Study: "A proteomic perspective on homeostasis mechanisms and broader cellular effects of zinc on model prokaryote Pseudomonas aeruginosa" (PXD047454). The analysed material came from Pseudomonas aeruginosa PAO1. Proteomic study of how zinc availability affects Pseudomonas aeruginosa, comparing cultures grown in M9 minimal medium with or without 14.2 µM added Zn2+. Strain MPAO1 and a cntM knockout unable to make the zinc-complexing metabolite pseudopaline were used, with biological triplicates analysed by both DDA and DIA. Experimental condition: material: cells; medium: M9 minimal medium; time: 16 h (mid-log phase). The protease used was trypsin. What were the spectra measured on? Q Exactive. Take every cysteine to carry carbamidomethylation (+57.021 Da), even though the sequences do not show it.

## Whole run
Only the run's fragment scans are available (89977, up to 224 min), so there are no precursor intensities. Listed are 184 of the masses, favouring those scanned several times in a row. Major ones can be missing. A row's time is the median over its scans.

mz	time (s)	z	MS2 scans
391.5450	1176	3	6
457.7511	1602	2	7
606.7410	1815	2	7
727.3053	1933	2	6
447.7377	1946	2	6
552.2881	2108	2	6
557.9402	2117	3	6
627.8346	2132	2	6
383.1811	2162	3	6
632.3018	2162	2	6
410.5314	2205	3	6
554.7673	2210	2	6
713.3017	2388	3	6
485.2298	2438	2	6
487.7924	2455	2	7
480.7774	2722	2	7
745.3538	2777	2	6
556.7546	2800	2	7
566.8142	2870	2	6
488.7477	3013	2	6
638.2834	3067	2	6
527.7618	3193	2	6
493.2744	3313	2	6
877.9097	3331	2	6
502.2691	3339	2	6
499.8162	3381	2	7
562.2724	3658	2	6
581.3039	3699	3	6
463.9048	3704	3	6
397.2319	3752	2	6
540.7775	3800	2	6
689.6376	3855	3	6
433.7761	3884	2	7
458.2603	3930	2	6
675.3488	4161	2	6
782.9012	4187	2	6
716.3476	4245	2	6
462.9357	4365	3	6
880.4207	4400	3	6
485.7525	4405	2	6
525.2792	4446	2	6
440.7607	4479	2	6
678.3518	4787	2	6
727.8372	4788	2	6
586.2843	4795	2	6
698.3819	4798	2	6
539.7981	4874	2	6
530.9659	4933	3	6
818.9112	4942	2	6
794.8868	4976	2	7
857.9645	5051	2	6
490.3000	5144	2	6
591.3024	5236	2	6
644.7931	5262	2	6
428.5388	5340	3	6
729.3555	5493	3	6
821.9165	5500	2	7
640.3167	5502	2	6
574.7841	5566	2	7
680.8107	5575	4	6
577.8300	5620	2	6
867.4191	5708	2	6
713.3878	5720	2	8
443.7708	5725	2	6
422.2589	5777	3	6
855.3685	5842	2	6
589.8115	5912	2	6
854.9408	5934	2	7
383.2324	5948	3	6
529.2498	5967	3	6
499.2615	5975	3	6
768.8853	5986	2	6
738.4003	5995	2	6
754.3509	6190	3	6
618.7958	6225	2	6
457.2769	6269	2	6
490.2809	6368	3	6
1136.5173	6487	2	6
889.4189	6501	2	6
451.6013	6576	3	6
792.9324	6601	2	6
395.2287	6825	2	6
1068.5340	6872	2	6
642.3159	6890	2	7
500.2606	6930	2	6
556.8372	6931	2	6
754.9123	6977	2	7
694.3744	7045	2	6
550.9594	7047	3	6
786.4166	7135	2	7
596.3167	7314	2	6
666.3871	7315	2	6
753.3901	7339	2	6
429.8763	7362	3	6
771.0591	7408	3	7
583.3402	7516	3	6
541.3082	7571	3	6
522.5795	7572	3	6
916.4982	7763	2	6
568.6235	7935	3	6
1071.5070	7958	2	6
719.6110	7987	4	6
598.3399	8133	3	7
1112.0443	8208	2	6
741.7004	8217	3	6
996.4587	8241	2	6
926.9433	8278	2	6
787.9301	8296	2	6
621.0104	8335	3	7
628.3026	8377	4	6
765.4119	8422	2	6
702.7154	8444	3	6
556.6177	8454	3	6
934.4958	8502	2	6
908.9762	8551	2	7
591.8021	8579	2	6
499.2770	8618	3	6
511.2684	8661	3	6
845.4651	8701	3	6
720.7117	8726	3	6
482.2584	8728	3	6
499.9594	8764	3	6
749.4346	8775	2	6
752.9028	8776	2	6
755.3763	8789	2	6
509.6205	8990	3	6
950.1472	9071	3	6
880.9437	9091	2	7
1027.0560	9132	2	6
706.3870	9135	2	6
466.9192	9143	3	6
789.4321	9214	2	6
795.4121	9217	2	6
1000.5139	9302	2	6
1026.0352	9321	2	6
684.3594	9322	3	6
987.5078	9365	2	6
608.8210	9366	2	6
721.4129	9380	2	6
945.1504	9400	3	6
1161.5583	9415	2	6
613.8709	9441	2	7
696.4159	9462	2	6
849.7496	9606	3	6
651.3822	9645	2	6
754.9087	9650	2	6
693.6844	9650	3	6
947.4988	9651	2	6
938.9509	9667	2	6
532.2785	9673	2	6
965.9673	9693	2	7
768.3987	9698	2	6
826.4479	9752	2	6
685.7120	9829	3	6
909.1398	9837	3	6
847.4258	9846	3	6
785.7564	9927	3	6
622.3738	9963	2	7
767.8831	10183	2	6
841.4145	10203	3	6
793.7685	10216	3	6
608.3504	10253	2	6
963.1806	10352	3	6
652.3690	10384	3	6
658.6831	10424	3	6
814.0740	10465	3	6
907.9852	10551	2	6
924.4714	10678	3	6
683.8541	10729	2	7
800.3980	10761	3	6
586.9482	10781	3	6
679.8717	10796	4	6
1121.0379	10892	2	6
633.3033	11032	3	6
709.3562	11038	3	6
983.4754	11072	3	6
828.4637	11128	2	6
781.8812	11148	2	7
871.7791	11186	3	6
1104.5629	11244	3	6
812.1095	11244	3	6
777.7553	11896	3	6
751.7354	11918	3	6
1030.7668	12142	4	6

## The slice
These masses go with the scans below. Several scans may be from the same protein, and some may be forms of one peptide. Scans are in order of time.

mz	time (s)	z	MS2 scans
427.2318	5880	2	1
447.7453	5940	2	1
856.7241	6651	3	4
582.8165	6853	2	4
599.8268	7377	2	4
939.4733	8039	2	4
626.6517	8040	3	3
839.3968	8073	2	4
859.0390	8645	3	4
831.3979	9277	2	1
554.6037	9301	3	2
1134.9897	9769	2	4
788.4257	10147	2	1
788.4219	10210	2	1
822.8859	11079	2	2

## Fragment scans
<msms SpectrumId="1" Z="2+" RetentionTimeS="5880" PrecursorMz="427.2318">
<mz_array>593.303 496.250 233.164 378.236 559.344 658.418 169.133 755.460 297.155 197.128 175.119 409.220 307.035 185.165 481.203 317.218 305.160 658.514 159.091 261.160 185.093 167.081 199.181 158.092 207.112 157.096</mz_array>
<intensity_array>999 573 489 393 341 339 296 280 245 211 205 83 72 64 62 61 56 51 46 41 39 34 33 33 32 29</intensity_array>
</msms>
Candidate: LFPSSFR (very high, 98%)
Ion assignments: 593.303 [y5] | 496.250 [y4] | 233.164 [a2] | 297.155 [y5++] | 175.119 [y1] | 409.220 [y3] | 305.160 [y2-NH3] | 261.160 [b2] | 185.093 [int(PS)] | 167.081 [int(PS-H2O)] | 158.092 [y1-NH3] | 157.096 [int(PS-CO)]

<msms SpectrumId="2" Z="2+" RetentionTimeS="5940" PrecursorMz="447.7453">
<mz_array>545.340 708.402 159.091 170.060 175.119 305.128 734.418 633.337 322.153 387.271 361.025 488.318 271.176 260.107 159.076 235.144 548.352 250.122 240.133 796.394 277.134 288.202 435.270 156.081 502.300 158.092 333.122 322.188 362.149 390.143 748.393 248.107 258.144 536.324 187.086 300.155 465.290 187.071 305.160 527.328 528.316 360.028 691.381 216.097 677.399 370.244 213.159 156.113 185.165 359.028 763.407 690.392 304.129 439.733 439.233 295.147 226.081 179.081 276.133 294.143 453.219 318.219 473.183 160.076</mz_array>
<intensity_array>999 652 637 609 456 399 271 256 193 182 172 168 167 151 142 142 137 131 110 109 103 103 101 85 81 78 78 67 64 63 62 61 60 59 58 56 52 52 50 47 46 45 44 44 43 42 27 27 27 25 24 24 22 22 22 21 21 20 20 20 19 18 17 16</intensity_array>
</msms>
Candidate: WYGTVLR (very high, 99%)
Ion assignments: 545.340 [y5] | 708.402 [y6] | 159.091 [imm(W)] | 175.119 [y1] | 322.153 [a2] | 387.271 [y3] | 488.318 [y4] | 271.176 [y2-NH3] | 240.133 [int(GTV-H2O)] | 288.202 [y2] | 158.092 [y1-NH3] | 258.144 [int(GTV)] | 527.328 [y5-H2O] | 528.316 [y5-NH3] | 691.381 [y6-NH3] | 370.244 [y3-NH3] | 213.159 [int(VL)] | 185.165 [int(VL-CO)] | 690.392 [y6-H2O] | 439.733 [precursor-NH3++ isotope] | 439.233 [precursor-NH3++]
Probably co-isolated: SAGELIFR (2+, m/z 446.75): 159.076 [b2] | 216.097 [b3] | 322.188 [y2] | 435.270 [y3] | 548.352 [y4] | 677.399 [y5] | 734.418 [y6]

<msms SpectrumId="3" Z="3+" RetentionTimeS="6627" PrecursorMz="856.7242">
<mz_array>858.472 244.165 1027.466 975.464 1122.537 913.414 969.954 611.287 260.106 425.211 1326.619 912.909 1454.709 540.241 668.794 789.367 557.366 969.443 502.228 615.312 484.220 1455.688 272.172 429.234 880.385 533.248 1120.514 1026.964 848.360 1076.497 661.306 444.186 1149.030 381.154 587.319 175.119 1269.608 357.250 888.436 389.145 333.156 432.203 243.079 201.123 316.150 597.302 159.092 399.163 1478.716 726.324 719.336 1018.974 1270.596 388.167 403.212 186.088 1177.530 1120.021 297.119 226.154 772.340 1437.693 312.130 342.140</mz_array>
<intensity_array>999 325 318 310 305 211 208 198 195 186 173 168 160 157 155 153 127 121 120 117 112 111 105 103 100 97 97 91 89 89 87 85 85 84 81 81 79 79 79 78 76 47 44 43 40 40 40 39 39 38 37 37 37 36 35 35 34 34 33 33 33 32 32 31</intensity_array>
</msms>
Candidate: SGAGGSVDLLPYDDQGRPQDDYSR (very high, 99%)
Ion assignments: 913.414 [y15++ isotope] | 611.287 [y10++] | 425.211 [y3] | 912.909 [y15++] | 540.241 [y4] | 668.794 [y11++] | 969.443 [y16++] | 880.385 [y7] | 1026.964 [y17++] | 1076.497 [y18++] | 175.119 [y1] | 399.163 [b6-H2O] | 726.324 [y12++] | 1120.021 [y19++] | 312.130 [b5-H2O]

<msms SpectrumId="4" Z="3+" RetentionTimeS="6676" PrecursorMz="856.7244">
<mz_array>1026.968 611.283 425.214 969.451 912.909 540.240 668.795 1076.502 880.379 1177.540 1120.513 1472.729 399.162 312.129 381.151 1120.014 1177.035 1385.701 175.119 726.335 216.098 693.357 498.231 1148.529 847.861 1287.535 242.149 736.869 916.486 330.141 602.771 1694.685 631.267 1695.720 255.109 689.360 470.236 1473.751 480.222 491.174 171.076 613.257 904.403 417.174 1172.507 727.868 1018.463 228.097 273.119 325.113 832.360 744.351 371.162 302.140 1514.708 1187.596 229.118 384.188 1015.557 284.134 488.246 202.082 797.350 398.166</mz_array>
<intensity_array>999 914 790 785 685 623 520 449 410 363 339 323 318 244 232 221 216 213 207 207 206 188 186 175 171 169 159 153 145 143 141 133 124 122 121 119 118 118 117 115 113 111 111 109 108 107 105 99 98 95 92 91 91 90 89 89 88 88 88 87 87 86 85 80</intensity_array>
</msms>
Same precursor as scan 3. Recurring here: scan 3's y7, y10++, y11++, y15++, y16++, y17++, y18++ and y19++.
Candidate: SGAGGSVDLLPYDDQGRPQDDYSR (very high, 99%)
Ion assignments: 1026.968 [y17++] | 611.283 [y10++] | 425.214 [y3] | 969.451 [y16++] | 912.909 [y15++] | 540.240 [y4] | 668.795 [y11++] | 1076.502 [y18++] | 880.379 [y7] | 1177.540 [y21++ isotope] | 1120.513 [y19++ isotope] | 399.162 [b6-H2O] | 312.129 [b5-H2O] | 1120.014 [y19++] | 1177.035 [y21++] | 175.119 [y1] | 726.335 [b9-H2O] | 216.098 [b3] | 498.231 [b7-H2O] | 1148.529 [y20++] | 847.861 [y14-NH3++] | 330.141 [b5] | 602.771 [y10-NH3++] | 631.267 [b8] | 255.109 [b4-H2O] | 491.174 [int(PYDD)] | 613.257 [b8-H2O] | 904.403 [y15-NH3++] | 417.174 [b6] | 1018.463 [y8-H2O] | 273.119 [b4] | 744.351 [b9] | 229.118 [int(DL)] | 202.082 [int(GGS)]
Probably co-isolated: IQSPTGDVNLSQDLAR (2+, m/z 857.44): 242.149 [b2] | 689.360 [y6] | 916.486 [y8] | 1015.557 [y9] | 1187.596 [y11] | 1385.701 [y13] | 1472.729 [y14]

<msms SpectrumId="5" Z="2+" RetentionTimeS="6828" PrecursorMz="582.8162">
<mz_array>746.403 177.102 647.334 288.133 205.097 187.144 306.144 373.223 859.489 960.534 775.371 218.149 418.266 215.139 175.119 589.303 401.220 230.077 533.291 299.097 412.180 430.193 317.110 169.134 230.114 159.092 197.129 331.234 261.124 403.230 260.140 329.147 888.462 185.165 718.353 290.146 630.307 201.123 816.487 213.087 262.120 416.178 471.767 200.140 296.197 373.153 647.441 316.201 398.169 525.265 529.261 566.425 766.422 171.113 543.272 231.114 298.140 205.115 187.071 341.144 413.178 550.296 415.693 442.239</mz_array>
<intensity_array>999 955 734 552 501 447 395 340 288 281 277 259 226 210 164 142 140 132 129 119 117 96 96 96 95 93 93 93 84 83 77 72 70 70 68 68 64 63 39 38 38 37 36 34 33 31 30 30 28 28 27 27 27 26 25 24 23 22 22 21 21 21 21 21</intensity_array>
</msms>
Candidate: GFTLVNDSLAK (very high, 99%)
Ion assignments: 746.403 [y7] | 177.102 [a2] | 647.334 [y6] | 288.133 [b3-H2O] | 205.097 [b2] | 187.144 [int(TL-CO)] | 306.144 [b3] | 859.489 [y8] | 960.534 [y9] | 218.149 [y2] | 418.266 [y4] | 215.139 [int(TL)] | 401.220 [b4-H2O] | 230.077 [int(ND)] | 533.291 [y5] | 299.097 [int(NDS-H2O)] | 430.193 [int(NDSL)] | 317.110 [int(NDS)] | 197.129 [int(TL-H2O)] | 331.234 [y3] | 329.147 [int(VND)] | 630.307 [y6-NH3] | 201.123 [y2-NH3] | 416.178 [int(VNDS)] | 471.767 [y9-H2O++] | 200.140 [y2-H2O]

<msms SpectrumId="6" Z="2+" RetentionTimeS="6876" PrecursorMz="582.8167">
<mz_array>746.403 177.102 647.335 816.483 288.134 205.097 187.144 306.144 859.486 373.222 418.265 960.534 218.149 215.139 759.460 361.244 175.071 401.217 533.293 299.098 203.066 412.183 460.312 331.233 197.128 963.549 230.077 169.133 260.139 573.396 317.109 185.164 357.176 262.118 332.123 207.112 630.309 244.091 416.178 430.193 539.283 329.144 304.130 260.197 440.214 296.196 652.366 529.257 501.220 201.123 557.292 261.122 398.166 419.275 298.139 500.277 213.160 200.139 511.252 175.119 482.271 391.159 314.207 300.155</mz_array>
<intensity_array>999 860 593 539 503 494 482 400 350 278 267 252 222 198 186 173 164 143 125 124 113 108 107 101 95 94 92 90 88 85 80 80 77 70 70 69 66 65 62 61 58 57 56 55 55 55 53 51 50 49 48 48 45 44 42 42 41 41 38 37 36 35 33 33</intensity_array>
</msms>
Same precursor as scan 5. Shared peaks include that scan's y2, y3, y4, y5, y6, y7, y8 and y9.
Candidate: GFTLVNDSLAK (very high, 99%)
Ion assignments: 746.403 [y7] | 177.102 [a2] | 647.335 [y6] | 288.134 [b3-H2O] | 205.097 [b2] | 187.144 [int(TL-CO)] | 306.144 [b3] | 859.486 [y8] | 418.265 [y4] | 960.534 [y9] | 218.149 [y2] | 215.139 [int(TL)] | 401.217 [b4-H2O] | 533.293 [y5] | 299.098 [int(NDS-H2O)] | 331.233 [y3] | 197.128 [int(TL-H2O)] | 230.077 [int(ND)] | 317.109 [int(NDS)] | 185.164 [int(LV-CO)] | 630.309 [y6-NH3] | 416.178 [int(VNDS)] | 430.193 [int(NDSL)] | 329.144 [int(VND)] | 201.123 [y2-NH3] | 213.160 [int(LV)] | 200.139 [y2-H2O] | 314.207 [y3-NH3]
Probably co-isolated: DSFGGEIVTIK (2+, m/z 583.31): 203.066 [b2] | 260.197 [y2] | 361.244 [y3] | 460.312 [y4] | 573.396 [y5] | 759.460 [y7] | 816.483 [y8] | 963.549 [y9]

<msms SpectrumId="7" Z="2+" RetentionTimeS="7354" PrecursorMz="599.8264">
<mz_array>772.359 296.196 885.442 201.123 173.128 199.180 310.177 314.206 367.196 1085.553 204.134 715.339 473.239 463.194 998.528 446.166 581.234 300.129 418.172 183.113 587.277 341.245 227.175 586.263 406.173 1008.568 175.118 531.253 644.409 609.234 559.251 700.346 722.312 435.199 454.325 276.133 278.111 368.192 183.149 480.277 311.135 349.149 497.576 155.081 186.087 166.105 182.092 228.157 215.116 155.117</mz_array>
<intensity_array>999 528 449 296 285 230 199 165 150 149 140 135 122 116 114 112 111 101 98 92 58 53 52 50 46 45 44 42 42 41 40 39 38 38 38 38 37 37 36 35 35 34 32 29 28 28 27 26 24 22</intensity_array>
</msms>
Candidate: LSLLGGANYYK (very high, 99%)
Ion assignments: 772.359 [y7] | 296.196 [b3-H2O] | 885.442 [y8] | 201.123 [b2] | 173.128 [a2] | 199.180 [int(LL-CO)] | 310.177 [y2] | 314.206 [b3] | 1085.553 [y10] | 715.339 [y6] | 473.239 [y3] | 998.528 [y9] | 300.129 [int(GGAN)] | 183.113 [b2-H2O] | 587.277 [y4] | 227.175 [int(LL)] | 406.173 [int(GANY)] | 278.111 [int(NY)] | 349.149 [int(ANY)] | 186.087 [int(AN)]

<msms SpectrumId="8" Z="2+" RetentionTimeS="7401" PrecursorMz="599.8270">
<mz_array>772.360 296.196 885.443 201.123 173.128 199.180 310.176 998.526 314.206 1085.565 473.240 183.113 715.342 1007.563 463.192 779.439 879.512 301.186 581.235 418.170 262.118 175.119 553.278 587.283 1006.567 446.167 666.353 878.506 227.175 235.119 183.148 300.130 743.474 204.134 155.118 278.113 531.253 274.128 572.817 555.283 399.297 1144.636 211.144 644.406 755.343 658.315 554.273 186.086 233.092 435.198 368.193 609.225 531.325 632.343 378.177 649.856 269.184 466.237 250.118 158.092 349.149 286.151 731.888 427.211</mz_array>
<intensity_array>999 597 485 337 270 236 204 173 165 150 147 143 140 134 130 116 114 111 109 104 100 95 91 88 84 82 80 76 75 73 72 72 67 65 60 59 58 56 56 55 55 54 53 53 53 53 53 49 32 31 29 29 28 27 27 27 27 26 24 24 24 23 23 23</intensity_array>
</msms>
The same precursor as scan 7. Shared peaks include that scan's y2, y3, y4, y6, y7, y8, y9 and y10.
Candidate: LSLLGGANYYK (very high, 99%)
Ion assignments: 772.360 [y7] | 296.196 [b3-H2O] | 885.443 [y8] | 201.123 [b2] | 173.128 [a2] | 199.180 [int(LL-CO)] | 310.176 [y2] | 998.526 [y9] | 314.206 [b3] | 1085.565 [y10] | 473.240 [y3] | 183.113 [b2-H2O] | 715.342 [y6] | 587.283 [y4] | 227.175 [int(LL)] | 300.130 [int(GGAN)] | 278.113 [int(NY)] | 755.343 [y7-NH3] | 658.315 [y5] | 186.086 [int(AN)] | 378.177 [y7-NH3++] | 250.118 [int(NY-CO)] | 158.092 [int(AN-CO)] | 349.149 [int(ANY)]
Probably co-isolated: GGFAYGPHQVLLSYQR (3+, m/z 598.31): 175.119 [y1] | 262.118 [b3] | 466.237 [y3] | 666.353 [y5] | 779.439 [y6] | 878.506 [y7] | 1006.567 [y8]

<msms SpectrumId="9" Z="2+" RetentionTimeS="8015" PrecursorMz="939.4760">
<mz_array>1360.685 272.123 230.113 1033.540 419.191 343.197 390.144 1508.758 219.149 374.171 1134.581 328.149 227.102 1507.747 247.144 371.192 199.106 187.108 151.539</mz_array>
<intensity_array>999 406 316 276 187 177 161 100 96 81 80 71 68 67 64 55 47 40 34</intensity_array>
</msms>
Candidate: VGDVFPETPVIQYGNSR (high, 90%)
Ion assignments: 1360.685 [y12] | 272.123 [b3] | 1033.540 [y9] | 419.191 [int(GDVF)] | 343.197 [a4] | 1508.758 [y13 isotope] | 219.149 [int(VF-CO)] | 374.171 [int(FPE)] | 1134.581 [y10] | 328.149 [int(PET)] | 227.102 [int(PE)] | 1507.747 [y13] | 247.144 [int(VF)] | 371.192 [b4] | 199.106 [int(TP)]

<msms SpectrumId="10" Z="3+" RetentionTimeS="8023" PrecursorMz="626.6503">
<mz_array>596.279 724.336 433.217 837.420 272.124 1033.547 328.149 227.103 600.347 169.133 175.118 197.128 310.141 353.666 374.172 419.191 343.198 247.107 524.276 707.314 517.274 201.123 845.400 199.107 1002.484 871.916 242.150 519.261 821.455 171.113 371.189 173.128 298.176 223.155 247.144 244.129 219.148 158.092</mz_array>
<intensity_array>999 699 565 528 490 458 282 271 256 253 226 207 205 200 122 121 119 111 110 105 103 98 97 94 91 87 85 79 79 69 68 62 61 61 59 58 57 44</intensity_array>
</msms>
Same neutral mass as scan 9, at another charge and at about the same time. Recurring here: that scan's b3, b4 and y9.
Candidate: VGDVFPETPVIQYGNSR (very high, 99%)
Ion assignments: 596.279 [y5] | 724.336 [y6] | 433.217 [y4] | 837.420 [y7] | 272.124 [b3] | 1033.547 [y9] | 328.149 [int(PET)] | 227.103 [int(PE)] | 169.133 [int(PV-CO)] | 175.118 [y1] | 197.128 [int(PV)] | 310.141 [int(PET-H2O)] | 353.666 [y6-H2O++] | 374.172 [int(FPE)] | 419.191 [int(GDVF)] | 343.198 [a4] | 707.314 [y6-NH3] | 517.274 [y9++] | 845.400 [b8] | 199.107 [int(TP)] | 242.150 [int(IQ)] | 171.113 [int(TP-CO)] | 371.189 [b4] | 298.176 [int(TPV)] | 247.144 [int(VF)] | 244.129 [a3] | 219.148 [int(VF-CO)] | 158.092 [y1-NH3]

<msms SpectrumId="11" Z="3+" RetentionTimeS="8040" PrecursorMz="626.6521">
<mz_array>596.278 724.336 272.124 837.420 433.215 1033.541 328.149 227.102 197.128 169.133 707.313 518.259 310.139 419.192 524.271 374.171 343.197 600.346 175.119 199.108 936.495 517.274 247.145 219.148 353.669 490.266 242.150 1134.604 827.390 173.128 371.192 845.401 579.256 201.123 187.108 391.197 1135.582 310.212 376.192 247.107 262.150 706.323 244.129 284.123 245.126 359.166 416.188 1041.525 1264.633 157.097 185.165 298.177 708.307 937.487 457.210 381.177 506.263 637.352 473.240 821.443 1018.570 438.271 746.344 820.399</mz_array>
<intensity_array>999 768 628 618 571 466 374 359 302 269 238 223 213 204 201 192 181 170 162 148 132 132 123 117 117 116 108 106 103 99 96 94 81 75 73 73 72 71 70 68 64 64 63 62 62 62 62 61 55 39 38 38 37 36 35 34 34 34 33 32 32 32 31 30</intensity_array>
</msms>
The same neutral mass as scan 9, at another charge and at about the same time. Recurring here: that scan's b3, b4 and y9.
Candidate: VGDVFPETPVIQYGNSR (very high, 99%)
Ion assignments: 596.278 [y5] | 724.336 [y6] | 272.124 [b3] | 837.420 [y7] | 433.215 [y4] | 1033.541 [y9] | 328.149 [int(PET)] | 227.102 [int(PE)] | 197.128 [int(PV)] | 169.133 [int(PV-CO)] | 707.313 [y6-NH3] | 518.259 [b5] | 310.139 [int(PET-H2O)] | 419.192 [int(GDVF)] | 524.271 [int(PETPV)] | 374.171 [int(FPE)] | 343.197 [a4] | 175.119 [y1] | 199.108 [int(TP)] | 936.495 [y8] | 517.274 [y9++] | 247.145 [int(VF)] | 219.148 [int(VF-CO)] | 353.669 [y6-H2O++] | 490.266 [a5] | 242.150 [int(IQ)] | 827.390 [b8-H2O] | 371.192 [b4] | 845.401 [b8] | 579.256 [y5-NH3] | 310.212 [int(PVI)] | 376.192 [y3] | 262.150 [y2] | 706.323 [y6-H2O] | 244.129 [a3] | 245.126 [y2-NH3] | 359.166 [y3-NH3] | 416.188 [y4-NH3] | 1041.525 [b10] | 157.097 [b2] | 298.177 [int(TPV)] | 637.352 [int(PETPVI)] | 473.240 [int(VFPE)] | 438.271 [int(PVIQ)] | 820.399 [y7-NH3]

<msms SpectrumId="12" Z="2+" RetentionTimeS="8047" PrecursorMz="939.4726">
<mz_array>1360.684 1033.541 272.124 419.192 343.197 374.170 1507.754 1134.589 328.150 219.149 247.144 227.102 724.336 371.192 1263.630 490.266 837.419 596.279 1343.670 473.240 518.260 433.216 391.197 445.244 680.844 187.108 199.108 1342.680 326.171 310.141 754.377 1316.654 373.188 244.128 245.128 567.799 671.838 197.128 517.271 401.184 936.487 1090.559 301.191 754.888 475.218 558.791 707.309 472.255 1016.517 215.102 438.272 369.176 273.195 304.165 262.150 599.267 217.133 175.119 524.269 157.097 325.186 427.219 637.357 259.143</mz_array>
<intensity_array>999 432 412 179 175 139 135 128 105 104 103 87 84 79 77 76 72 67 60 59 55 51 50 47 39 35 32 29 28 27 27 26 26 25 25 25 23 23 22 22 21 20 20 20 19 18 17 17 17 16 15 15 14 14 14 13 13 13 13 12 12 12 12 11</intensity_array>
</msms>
The same neutral mass as scan 10, at another charge and at about the same time. The peaks in common include scan 10's b4, y1, y4, y5, y6, y7, y9 and y9++.
Candidate: VGDVFPETPVIQYGNSR (very high, 99%)
Ion assignments: 1360.684 [y12] | 1033.541 [y9] | 272.124 [b3] | 419.192 [int(GDVF)] | 343.197 [a4] | 374.170 [int(FPE)] | 1507.754 [y13] | 1134.589 [y10] | 328.150 [int(PET)] | 219.149 [int(VF-CO)] | 247.144 [int(VF)] | 227.102 [int(PE)] | 724.336 [y6] | 371.192 [b4] | 1263.630 [y11] | 490.266 [a5] | 837.419 [y7] | 596.279 [y5] | 473.240 [int(VFPE)] | 518.260 [b5] | 433.216 [y4] | 680.844 [y12++] | 187.108 [int(DV-CO)] | 199.108 [int(TP)] | 1342.680 [y12-H2O] | 310.141 [int(PET-H2O)] | 754.377 [y13++] | 244.128 [a3] | 245.128 [int(FP)] | 567.799 [y10++] | 671.838 [y12-H2O++] | 197.128 [int(PV)] | 517.271 [y9++] | 936.487 [y8] | 475.218 [int(FPET)] | 558.791 [y10-H2O++] | 707.309 [y6-NH3] | 1016.517 [y9-NH3] | 215.102 [int(DV)] | 438.272 [int(PVIQ)] | 262.150 [y2] | 217.133 [int(FP-CO)] | 175.119 [y1] | 524.269 [int(PETPV)] | 157.097 [b2] | 427.219 [int(ETPV)] | 637.357 [int(PETPVI)]

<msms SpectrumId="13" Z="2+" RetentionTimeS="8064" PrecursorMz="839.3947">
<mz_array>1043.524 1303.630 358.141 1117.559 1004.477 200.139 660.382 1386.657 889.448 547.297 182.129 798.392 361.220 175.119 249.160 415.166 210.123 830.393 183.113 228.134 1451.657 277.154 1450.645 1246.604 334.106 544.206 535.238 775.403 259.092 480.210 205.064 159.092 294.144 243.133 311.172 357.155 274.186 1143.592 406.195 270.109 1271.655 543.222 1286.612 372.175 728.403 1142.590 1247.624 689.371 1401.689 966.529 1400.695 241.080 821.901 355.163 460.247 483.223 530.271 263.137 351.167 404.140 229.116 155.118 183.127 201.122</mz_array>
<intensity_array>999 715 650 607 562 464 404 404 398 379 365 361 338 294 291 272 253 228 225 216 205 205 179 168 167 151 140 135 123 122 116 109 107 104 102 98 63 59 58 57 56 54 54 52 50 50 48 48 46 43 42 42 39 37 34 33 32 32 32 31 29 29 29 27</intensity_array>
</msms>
Candidate: QVM(ox)GELDNDIWSVR (very high, 99%)
Ion assignments: 1303.630 [y11] | 358.141 [b3-NH3] | 1117.559 [y9] | 1004.477 [y8] | 200.139 [a2] | 660.382 [y5] | 1386.657 [y12-CH4SO] | 889.448 [y7] | 547.297 [y4] | 361.220 [y3] | 175.119 [y1] | 415.166 [b4-NH3] | 210.123 [b2-H2O] | 830.393 [precursor-H2O++] | 228.134 [b2] | 1451.657 [y12 isotope] | 1450.645 [y12] | 1246.604 [y10] | 334.106 [int(M(ox)GE)] | 544.206 [b5-NH3] | 775.403 [y6] | 205.064 [int(M(ox)G)] | 159.092 [imm(W)] | 243.133 [int(EL)] | 311.172 [b3-CH4SO] | 357.155 [b3-H2O] | 274.186 [y2] | 543.222 [b5-H2O] | 1286.612 [y11-NH3] | 530.271 [y4-NH3] | 229.116 [int(LD)] | 201.122 [int(LD-CO)]

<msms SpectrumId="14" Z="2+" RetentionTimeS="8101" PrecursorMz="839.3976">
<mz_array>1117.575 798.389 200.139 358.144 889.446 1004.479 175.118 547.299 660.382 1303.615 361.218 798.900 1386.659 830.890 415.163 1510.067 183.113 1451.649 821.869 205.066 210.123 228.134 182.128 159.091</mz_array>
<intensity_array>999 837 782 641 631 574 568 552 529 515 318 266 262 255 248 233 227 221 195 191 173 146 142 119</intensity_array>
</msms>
The same precursor as scan 13. Shared peaks include scan 13's y1, y3, y4, y5, y7, y8, y9 and y11.
Candidate: QVM(ox)GELDNDIWSVR (very high, 99%)
Ion assignments: 1117.575 [y9] | 200.139 [a2] | 358.144 [b3-NH3] | 889.446 [y7] | 1004.479 [y8] | 175.118 [y1] | 547.299 [y4] | 660.382 [y5] | 1303.615 [y11] | 361.218 [y3] | 1386.659 [y12-CH4SO] | 830.890 [precursor-NH3++] | 415.163 [b4-NH3] | 205.066 [int(M(ox)G)] | 210.123 [b2-H2O] | 228.134 [b2] | 159.091 [imm(W)]

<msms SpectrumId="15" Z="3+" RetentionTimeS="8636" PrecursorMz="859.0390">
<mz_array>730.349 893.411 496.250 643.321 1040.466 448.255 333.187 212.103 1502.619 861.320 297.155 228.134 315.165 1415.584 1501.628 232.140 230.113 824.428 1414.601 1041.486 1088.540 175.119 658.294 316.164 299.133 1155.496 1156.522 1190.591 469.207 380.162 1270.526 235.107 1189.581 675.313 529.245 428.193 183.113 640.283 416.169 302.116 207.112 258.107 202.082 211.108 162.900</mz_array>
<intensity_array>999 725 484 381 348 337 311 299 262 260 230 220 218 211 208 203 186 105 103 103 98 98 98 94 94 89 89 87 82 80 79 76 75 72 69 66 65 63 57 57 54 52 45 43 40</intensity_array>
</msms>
Candidate: LNSMTQPNSTSGSDDFYSFYTGR (very high, 99%)
Ion assignments: 730.349 [y6] | 893.411 [y7] | 496.250 [y4] | 643.321 [y5] | 333.187 [y3] | 212.103 [int(PN)] | 1502.619 [y13 isotope] | 297.155 [b3-H2O] | 228.134 [b2] | 315.165 [b3] | 1501.628 [y13] | 232.140 [y2] | 230.113 [int(TQ)] | 1414.601 [y12] | 175.119 [y1] | 658.294 [b6-NH3] | 316.164 [y3-NH3] | 299.133 [int(PNS)] | 1155.496 [y9] | 469.207 [int(FYTG)] | 1270.526 [y10] | 235.107 [int(SF)] | 675.313 [b6] | 529.245 [b5-H2O] | 428.193 [b4-H2O] | 207.112 [int(SF-CO)] | 202.082 [int(NS)] | 211.108 [b2-NH3]

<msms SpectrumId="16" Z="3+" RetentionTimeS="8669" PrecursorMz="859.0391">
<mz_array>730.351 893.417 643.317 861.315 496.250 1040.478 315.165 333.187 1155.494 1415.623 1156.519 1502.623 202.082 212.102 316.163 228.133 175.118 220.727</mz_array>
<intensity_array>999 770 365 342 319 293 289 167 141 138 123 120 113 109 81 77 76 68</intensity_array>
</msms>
The same precursor as scan 15. Recurring here: that scan's b3, y1, y3, y4, y5, y6, y7 and y9.
Candidate: LNSMTQPNSTSGSDDFYSFYTGR (high, 90%)
Ion assignments: 730.351 [y6] | 893.417 [y7] | 643.317 [y5] | 496.250 [y4] | 1040.478 [y8] | 315.165 [b3] | 333.187 [y3] | 1155.494 [y9] | 202.082 [int(NS)] | 212.102 [int(PN)] | 316.163 [y3-NH3] | 228.133 [b2] | 175.118 [y1]

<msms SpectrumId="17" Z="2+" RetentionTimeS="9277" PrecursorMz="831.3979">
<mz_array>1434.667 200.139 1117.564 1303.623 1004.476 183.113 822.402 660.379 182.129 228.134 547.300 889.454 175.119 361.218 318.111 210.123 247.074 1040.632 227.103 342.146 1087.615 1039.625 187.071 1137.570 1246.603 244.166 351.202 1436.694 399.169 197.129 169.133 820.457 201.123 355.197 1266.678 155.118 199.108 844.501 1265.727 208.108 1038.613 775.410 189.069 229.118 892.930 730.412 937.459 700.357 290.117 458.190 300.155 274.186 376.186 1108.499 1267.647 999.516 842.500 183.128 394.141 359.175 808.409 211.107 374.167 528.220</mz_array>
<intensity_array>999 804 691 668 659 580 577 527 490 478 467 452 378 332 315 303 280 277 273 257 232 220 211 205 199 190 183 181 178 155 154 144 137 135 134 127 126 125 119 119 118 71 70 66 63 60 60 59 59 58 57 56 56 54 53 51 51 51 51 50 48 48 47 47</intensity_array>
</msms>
Compared with scan 13, this peptide measures about 15.99 Da lighter. Recurring here: that scan's y4, y5, y6, y7, y8, y9, y10 and y11. Shifted by that mass: that scan's y12 to 1434.667.
Candidate: QVMGELDNDIWSVR (very high, 99%)
Ion assignments: 1434.667 [y12] | 200.139 [a2] | 1117.564 [y9] | 1303.623 [y11] | 1004.476 [y8] | 822.402 [precursor-H2O++] | 660.379 [y5] | 228.134 [b2] | 547.300 [y4] | 889.454 [y7] | 175.119 [y1] | 361.218 [y3] | 318.111 [int(MGE)] | 210.123 [b2-H2O] | 342.146 [b3-NH3] | 187.071 [int(GE)] | 1246.603 [y10] | 399.169 [b4-NH3] | 201.123 [int(LD-CO)] | 775.410 [y6] | 189.069 [int(MG)] | 229.118 [int(LD)] | 458.190 [int(LDND)] | 300.155 [int(GEL)] | 274.186 [y2] | 359.175 [b3] | 211.107 [b2-NH3]

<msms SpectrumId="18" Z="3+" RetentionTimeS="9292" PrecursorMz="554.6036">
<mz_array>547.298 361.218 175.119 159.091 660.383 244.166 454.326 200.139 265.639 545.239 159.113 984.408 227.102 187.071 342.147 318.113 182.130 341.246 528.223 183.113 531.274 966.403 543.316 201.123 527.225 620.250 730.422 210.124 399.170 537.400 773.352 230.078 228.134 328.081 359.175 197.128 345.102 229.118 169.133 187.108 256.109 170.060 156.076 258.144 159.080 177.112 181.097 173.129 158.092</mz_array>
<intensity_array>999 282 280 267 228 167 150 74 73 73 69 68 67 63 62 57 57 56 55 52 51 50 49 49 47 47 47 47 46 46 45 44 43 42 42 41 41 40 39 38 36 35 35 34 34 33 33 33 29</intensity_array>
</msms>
The same neutral mass as scan 17, at another charge and at about the same time. Shared peaks include that scan's b2, b3, y1, y3, y4 and y5.
Candidate: QVMGELDNDIWSVR (very high, 99%)
Ion assignments: 547.298 [y4] | 361.218 [y3] | 175.119 [y1] | 159.091 [imm(W)] | 660.383 [y5] | 200.139 [a2] | 265.639 [y4-NH3++] | 545.239 [b5] | 159.113 [int(SV-CO)] | 984.408 [b9-H2O] | 187.071 [int(GE)] | 342.147 [b3-NH3] | 318.113 [int(MGE)] | 201.123 [int(LD-CO)] | 527.225 [b5-H2O] | 210.124 [b2-H2O] | 399.170 [b4-NH3] | 773.352 [b7] | 230.078 [int(DN)] | 228.134 [b2] | 359.175 [b3] | 345.102 [int(DND)] | 229.118 [int(LD)] | 187.108 [int(SV)] | 158.092 [y1-NH3]

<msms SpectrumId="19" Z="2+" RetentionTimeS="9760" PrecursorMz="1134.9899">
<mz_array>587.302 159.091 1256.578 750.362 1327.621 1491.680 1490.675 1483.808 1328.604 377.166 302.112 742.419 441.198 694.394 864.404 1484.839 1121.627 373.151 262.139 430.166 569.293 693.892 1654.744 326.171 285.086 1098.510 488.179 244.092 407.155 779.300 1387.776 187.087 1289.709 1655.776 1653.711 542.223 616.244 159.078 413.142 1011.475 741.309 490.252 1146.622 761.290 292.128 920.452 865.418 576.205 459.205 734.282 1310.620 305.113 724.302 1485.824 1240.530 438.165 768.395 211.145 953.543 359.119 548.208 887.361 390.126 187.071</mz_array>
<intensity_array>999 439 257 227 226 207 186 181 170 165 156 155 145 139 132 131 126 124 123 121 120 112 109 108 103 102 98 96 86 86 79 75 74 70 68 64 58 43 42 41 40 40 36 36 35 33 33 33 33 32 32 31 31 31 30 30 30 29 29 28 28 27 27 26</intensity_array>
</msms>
Candidate: DAWDQYYAGTSFNYPLDDK (very high, 99%)
Ion assignments: 587.302 [y5] | 159.091 [imm(W)] | 1256.578 [y11] | 750.362 [y6] | 1327.621 [y12] | 1491.680 [y13 isotope] | 1490.675 [y13] | 377.166 [y3] | 302.112 [int(WD)] | 441.198 [int(PLDD)] | 864.404 [y7] | 373.151 [b3] | 262.139 [y2] | 569.293 [y5-H2O] | 326.171 [int(PLD)] | 1098.510 [y9] | 488.179 [b4] | 244.092 [int(DQ)] | 407.155 [int(DQY)] | 779.300 [b6] | 616.244 [b5] | 159.078 [a2] | 1011.475 [y8] | 490.252 [y4] | 761.290 [b6-H2O] | 292.128 [int(QY)] | 211.145 [int(PL)] | 187.071 [b2]

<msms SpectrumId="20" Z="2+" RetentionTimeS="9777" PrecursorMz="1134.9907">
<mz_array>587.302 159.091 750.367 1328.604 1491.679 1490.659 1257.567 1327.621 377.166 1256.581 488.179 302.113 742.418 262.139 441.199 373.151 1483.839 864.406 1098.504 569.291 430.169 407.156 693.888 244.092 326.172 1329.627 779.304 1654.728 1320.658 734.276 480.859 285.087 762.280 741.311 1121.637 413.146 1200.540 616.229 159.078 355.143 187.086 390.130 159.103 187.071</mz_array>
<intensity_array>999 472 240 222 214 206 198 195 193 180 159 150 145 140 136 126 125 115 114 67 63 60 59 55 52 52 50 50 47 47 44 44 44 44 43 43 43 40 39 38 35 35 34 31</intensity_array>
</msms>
Same precursor as scan 19 and at about the same time. Recurring here: scan 19's y3, y5, y6, y7, y9, y11, y12 and y13.
Candidate: DAWDQYYAGTSFNYPLDDK (very high, 99%)
Ion assignments: 587.302 [y5] | 159.091 [imm(W)] | 750.367 [y6] | 1490.659 [y13] | 1327.621 [y12] | 377.166 [y3] | 1256.581 [y11] | 488.179 [b4] | 302.113 [int(WD)] | 262.139 [y2] | 441.199 [int(PLDD)] | 373.151 [b3] | 864.406 [y7] | 1098.504 [y9] | 569.291 [y5-H2O] | 430.169 [int(WDQ)] | 407.156 [int(DQY)] | 244.092 [int(DQ)] | 326.172 [int(PLD)] | 779.304 [b6] | 762.280 [b6-NH3] | 616.229 [b5] | 159.078 [a2] | 355.143 [b3-H2O] | 187.071 [b2]

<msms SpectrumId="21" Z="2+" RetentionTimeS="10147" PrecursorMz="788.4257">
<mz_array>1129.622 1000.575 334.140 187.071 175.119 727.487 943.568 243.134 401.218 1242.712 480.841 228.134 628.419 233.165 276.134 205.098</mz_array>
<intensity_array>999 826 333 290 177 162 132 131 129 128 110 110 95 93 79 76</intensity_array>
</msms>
Candidate: EGFIEGSEVNLLLR (very high, 99%)
Ion assignments: 1129.622 [y10] | 1000.575 [y9] | 334.140 [b3] | 187.071 [b2] | 175.119 [y1] | 727.487 [y6] | 943.568 [y8] | 243.134 [int(IE)] | 1242.712 [y11] | 228.134 [int(NL)] | 628.419 [y5] | 205.098 [int(GF)]

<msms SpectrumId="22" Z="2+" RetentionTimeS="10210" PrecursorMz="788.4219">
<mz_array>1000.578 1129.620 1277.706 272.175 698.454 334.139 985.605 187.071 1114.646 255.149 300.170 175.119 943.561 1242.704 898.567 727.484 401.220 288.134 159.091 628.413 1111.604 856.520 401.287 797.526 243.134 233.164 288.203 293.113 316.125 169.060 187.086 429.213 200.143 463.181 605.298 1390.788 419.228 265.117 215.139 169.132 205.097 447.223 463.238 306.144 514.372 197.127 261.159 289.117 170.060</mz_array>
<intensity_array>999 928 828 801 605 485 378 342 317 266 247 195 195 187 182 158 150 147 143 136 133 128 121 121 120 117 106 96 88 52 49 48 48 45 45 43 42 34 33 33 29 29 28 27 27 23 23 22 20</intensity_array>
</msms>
Same precursor as scan 21. Recurring here: scan 21's b3, y1, y5, y6, y8, y9, y10 and y11.
Candidate: EGFIEGSEVNLLLR (very high, 99%)
Ion assignments: 1000.578 [y9] | 1129.620 [y10] | 334.139 [b3] | 187.071 [b2] | 175.119 [y1] | 943.561 [y8] | 1242.704 [y11] | 727.484 [y6] | 628.413 [y5] | 1111.604 [y10-H2O] | 856.520 [y7] | 401.287 [y3] | 243.134 [int(IE)] | 233.164 [int(FI-CO)] | 288.203 [y2] | 316.125 [b3-H2O] | 169.060 [b2-H2O] | 429.213 [b4-H2O] | 419.228 [a4] | 215.139 [int(IE-CO)] | 205.097 [int(GF)] | 447.223 [b4] | 306.144 [a3] | 514.372 [y4] | 261.159 [int(FI)]
Probably co-isolated: WIYESTVPVLTLR (2+, m/z 788.94): 300.170 [b2] | 698.454 [y6] | 797.526 [y7] | 898.567 [y8] | 985.605 [y9] | 1114.646 [y10] | 1277.706 [y11] | 1390.788 [y12]

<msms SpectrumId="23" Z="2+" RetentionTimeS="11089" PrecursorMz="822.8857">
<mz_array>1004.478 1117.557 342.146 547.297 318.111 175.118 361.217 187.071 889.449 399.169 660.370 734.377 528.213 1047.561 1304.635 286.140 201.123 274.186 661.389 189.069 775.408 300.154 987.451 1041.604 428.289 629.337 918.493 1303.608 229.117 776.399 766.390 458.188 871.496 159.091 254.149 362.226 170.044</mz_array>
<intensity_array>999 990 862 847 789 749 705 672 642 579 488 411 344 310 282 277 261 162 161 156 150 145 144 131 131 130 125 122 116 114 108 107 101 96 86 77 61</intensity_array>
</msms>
Against scan 17, the neutral mass is about 17.02 Da lighter. Recurring here: that scan's y2, y3, y4, y6, y7, y8, y9 and y11. Shifted by that mass: scan 17's b3 to 342.146.
Candidate: (pyro)-QVMGELDNDIWSVR (very high, 99%)
Ion assignments: 1004.478 [y8] | 1117.557 [y9] | 342.146 [b3] | 547.297 [y4] | 318.111 [int(MGE)] | 175.118 [y1] | 361.217 [y3] | 889.449 [y7] | 399.169 [b4] | 528.213 [b5] | 201.123 [int(LD-CO)] | 274.186 [y2] | 189.069 [int(MG)] | 775.408 [y6] | 300.154 [int(GEL)] | 987.451 [y8-NH3] | 1303.608 [y11] | 229.117 [int(LD)] | 458.188 [int(LDND)] | 159.091 [imm(W)]
Probably co-isolated: ADVEAVLASAGALGDFSFVPGEHPALHPGQTAR (4+, m/z 822.67): 187.071 [b2] | 286.140 [b3] | 629.337 [y6] | 766.390 [y7] | 1047.561 [y10]

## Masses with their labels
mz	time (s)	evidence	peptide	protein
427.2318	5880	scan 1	LFPSSFR	opdT
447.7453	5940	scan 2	WYGTVLR	opdT
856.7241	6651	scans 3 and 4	SGAGGSVDLLPYDDQGRPQDDYSR	opdT
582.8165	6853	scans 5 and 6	GFTLVNDSLAK	opdT
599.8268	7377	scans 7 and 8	LSLLGGANYYK	opdT
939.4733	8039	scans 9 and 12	VGDVFPETPVIQYGNSR	opdT
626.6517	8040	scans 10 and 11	VGDVFPETPVIQYGNSR	opdT
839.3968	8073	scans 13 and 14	QVM(ox)GELDNDIWSVR	opdT
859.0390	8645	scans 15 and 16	LNSMTQPNSTSGSDDFYSFYTGR	opdT
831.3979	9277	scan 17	QVMGELDNDIWSVR	opdT
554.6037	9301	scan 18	QVMGELDNDIWSVR	opdT
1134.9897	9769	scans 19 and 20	DAWDQYYAGTSFNYPLDDK	opdT
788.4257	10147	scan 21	EGFIEGSEVNLLLR	opdT
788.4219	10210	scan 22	EGFIEGSEVNLLLR	opdT
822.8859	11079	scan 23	(pyro)-QVMGELDNDIWSVR	opdT

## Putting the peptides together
- Scans 1, 2, 3, 4, 5, 6, 7, 8, 9, 10, 11, 12, 13, 14, 15, 16, 17, 18, 19, 20, 21, 22 and 23: 10 peptides of Tyrosine porin OpdT (opdT, Q9I0X7). These scans cover residues 35-48, 110-133, 142-183, 192-214, 245-274 and 281-294 of its 448 residues.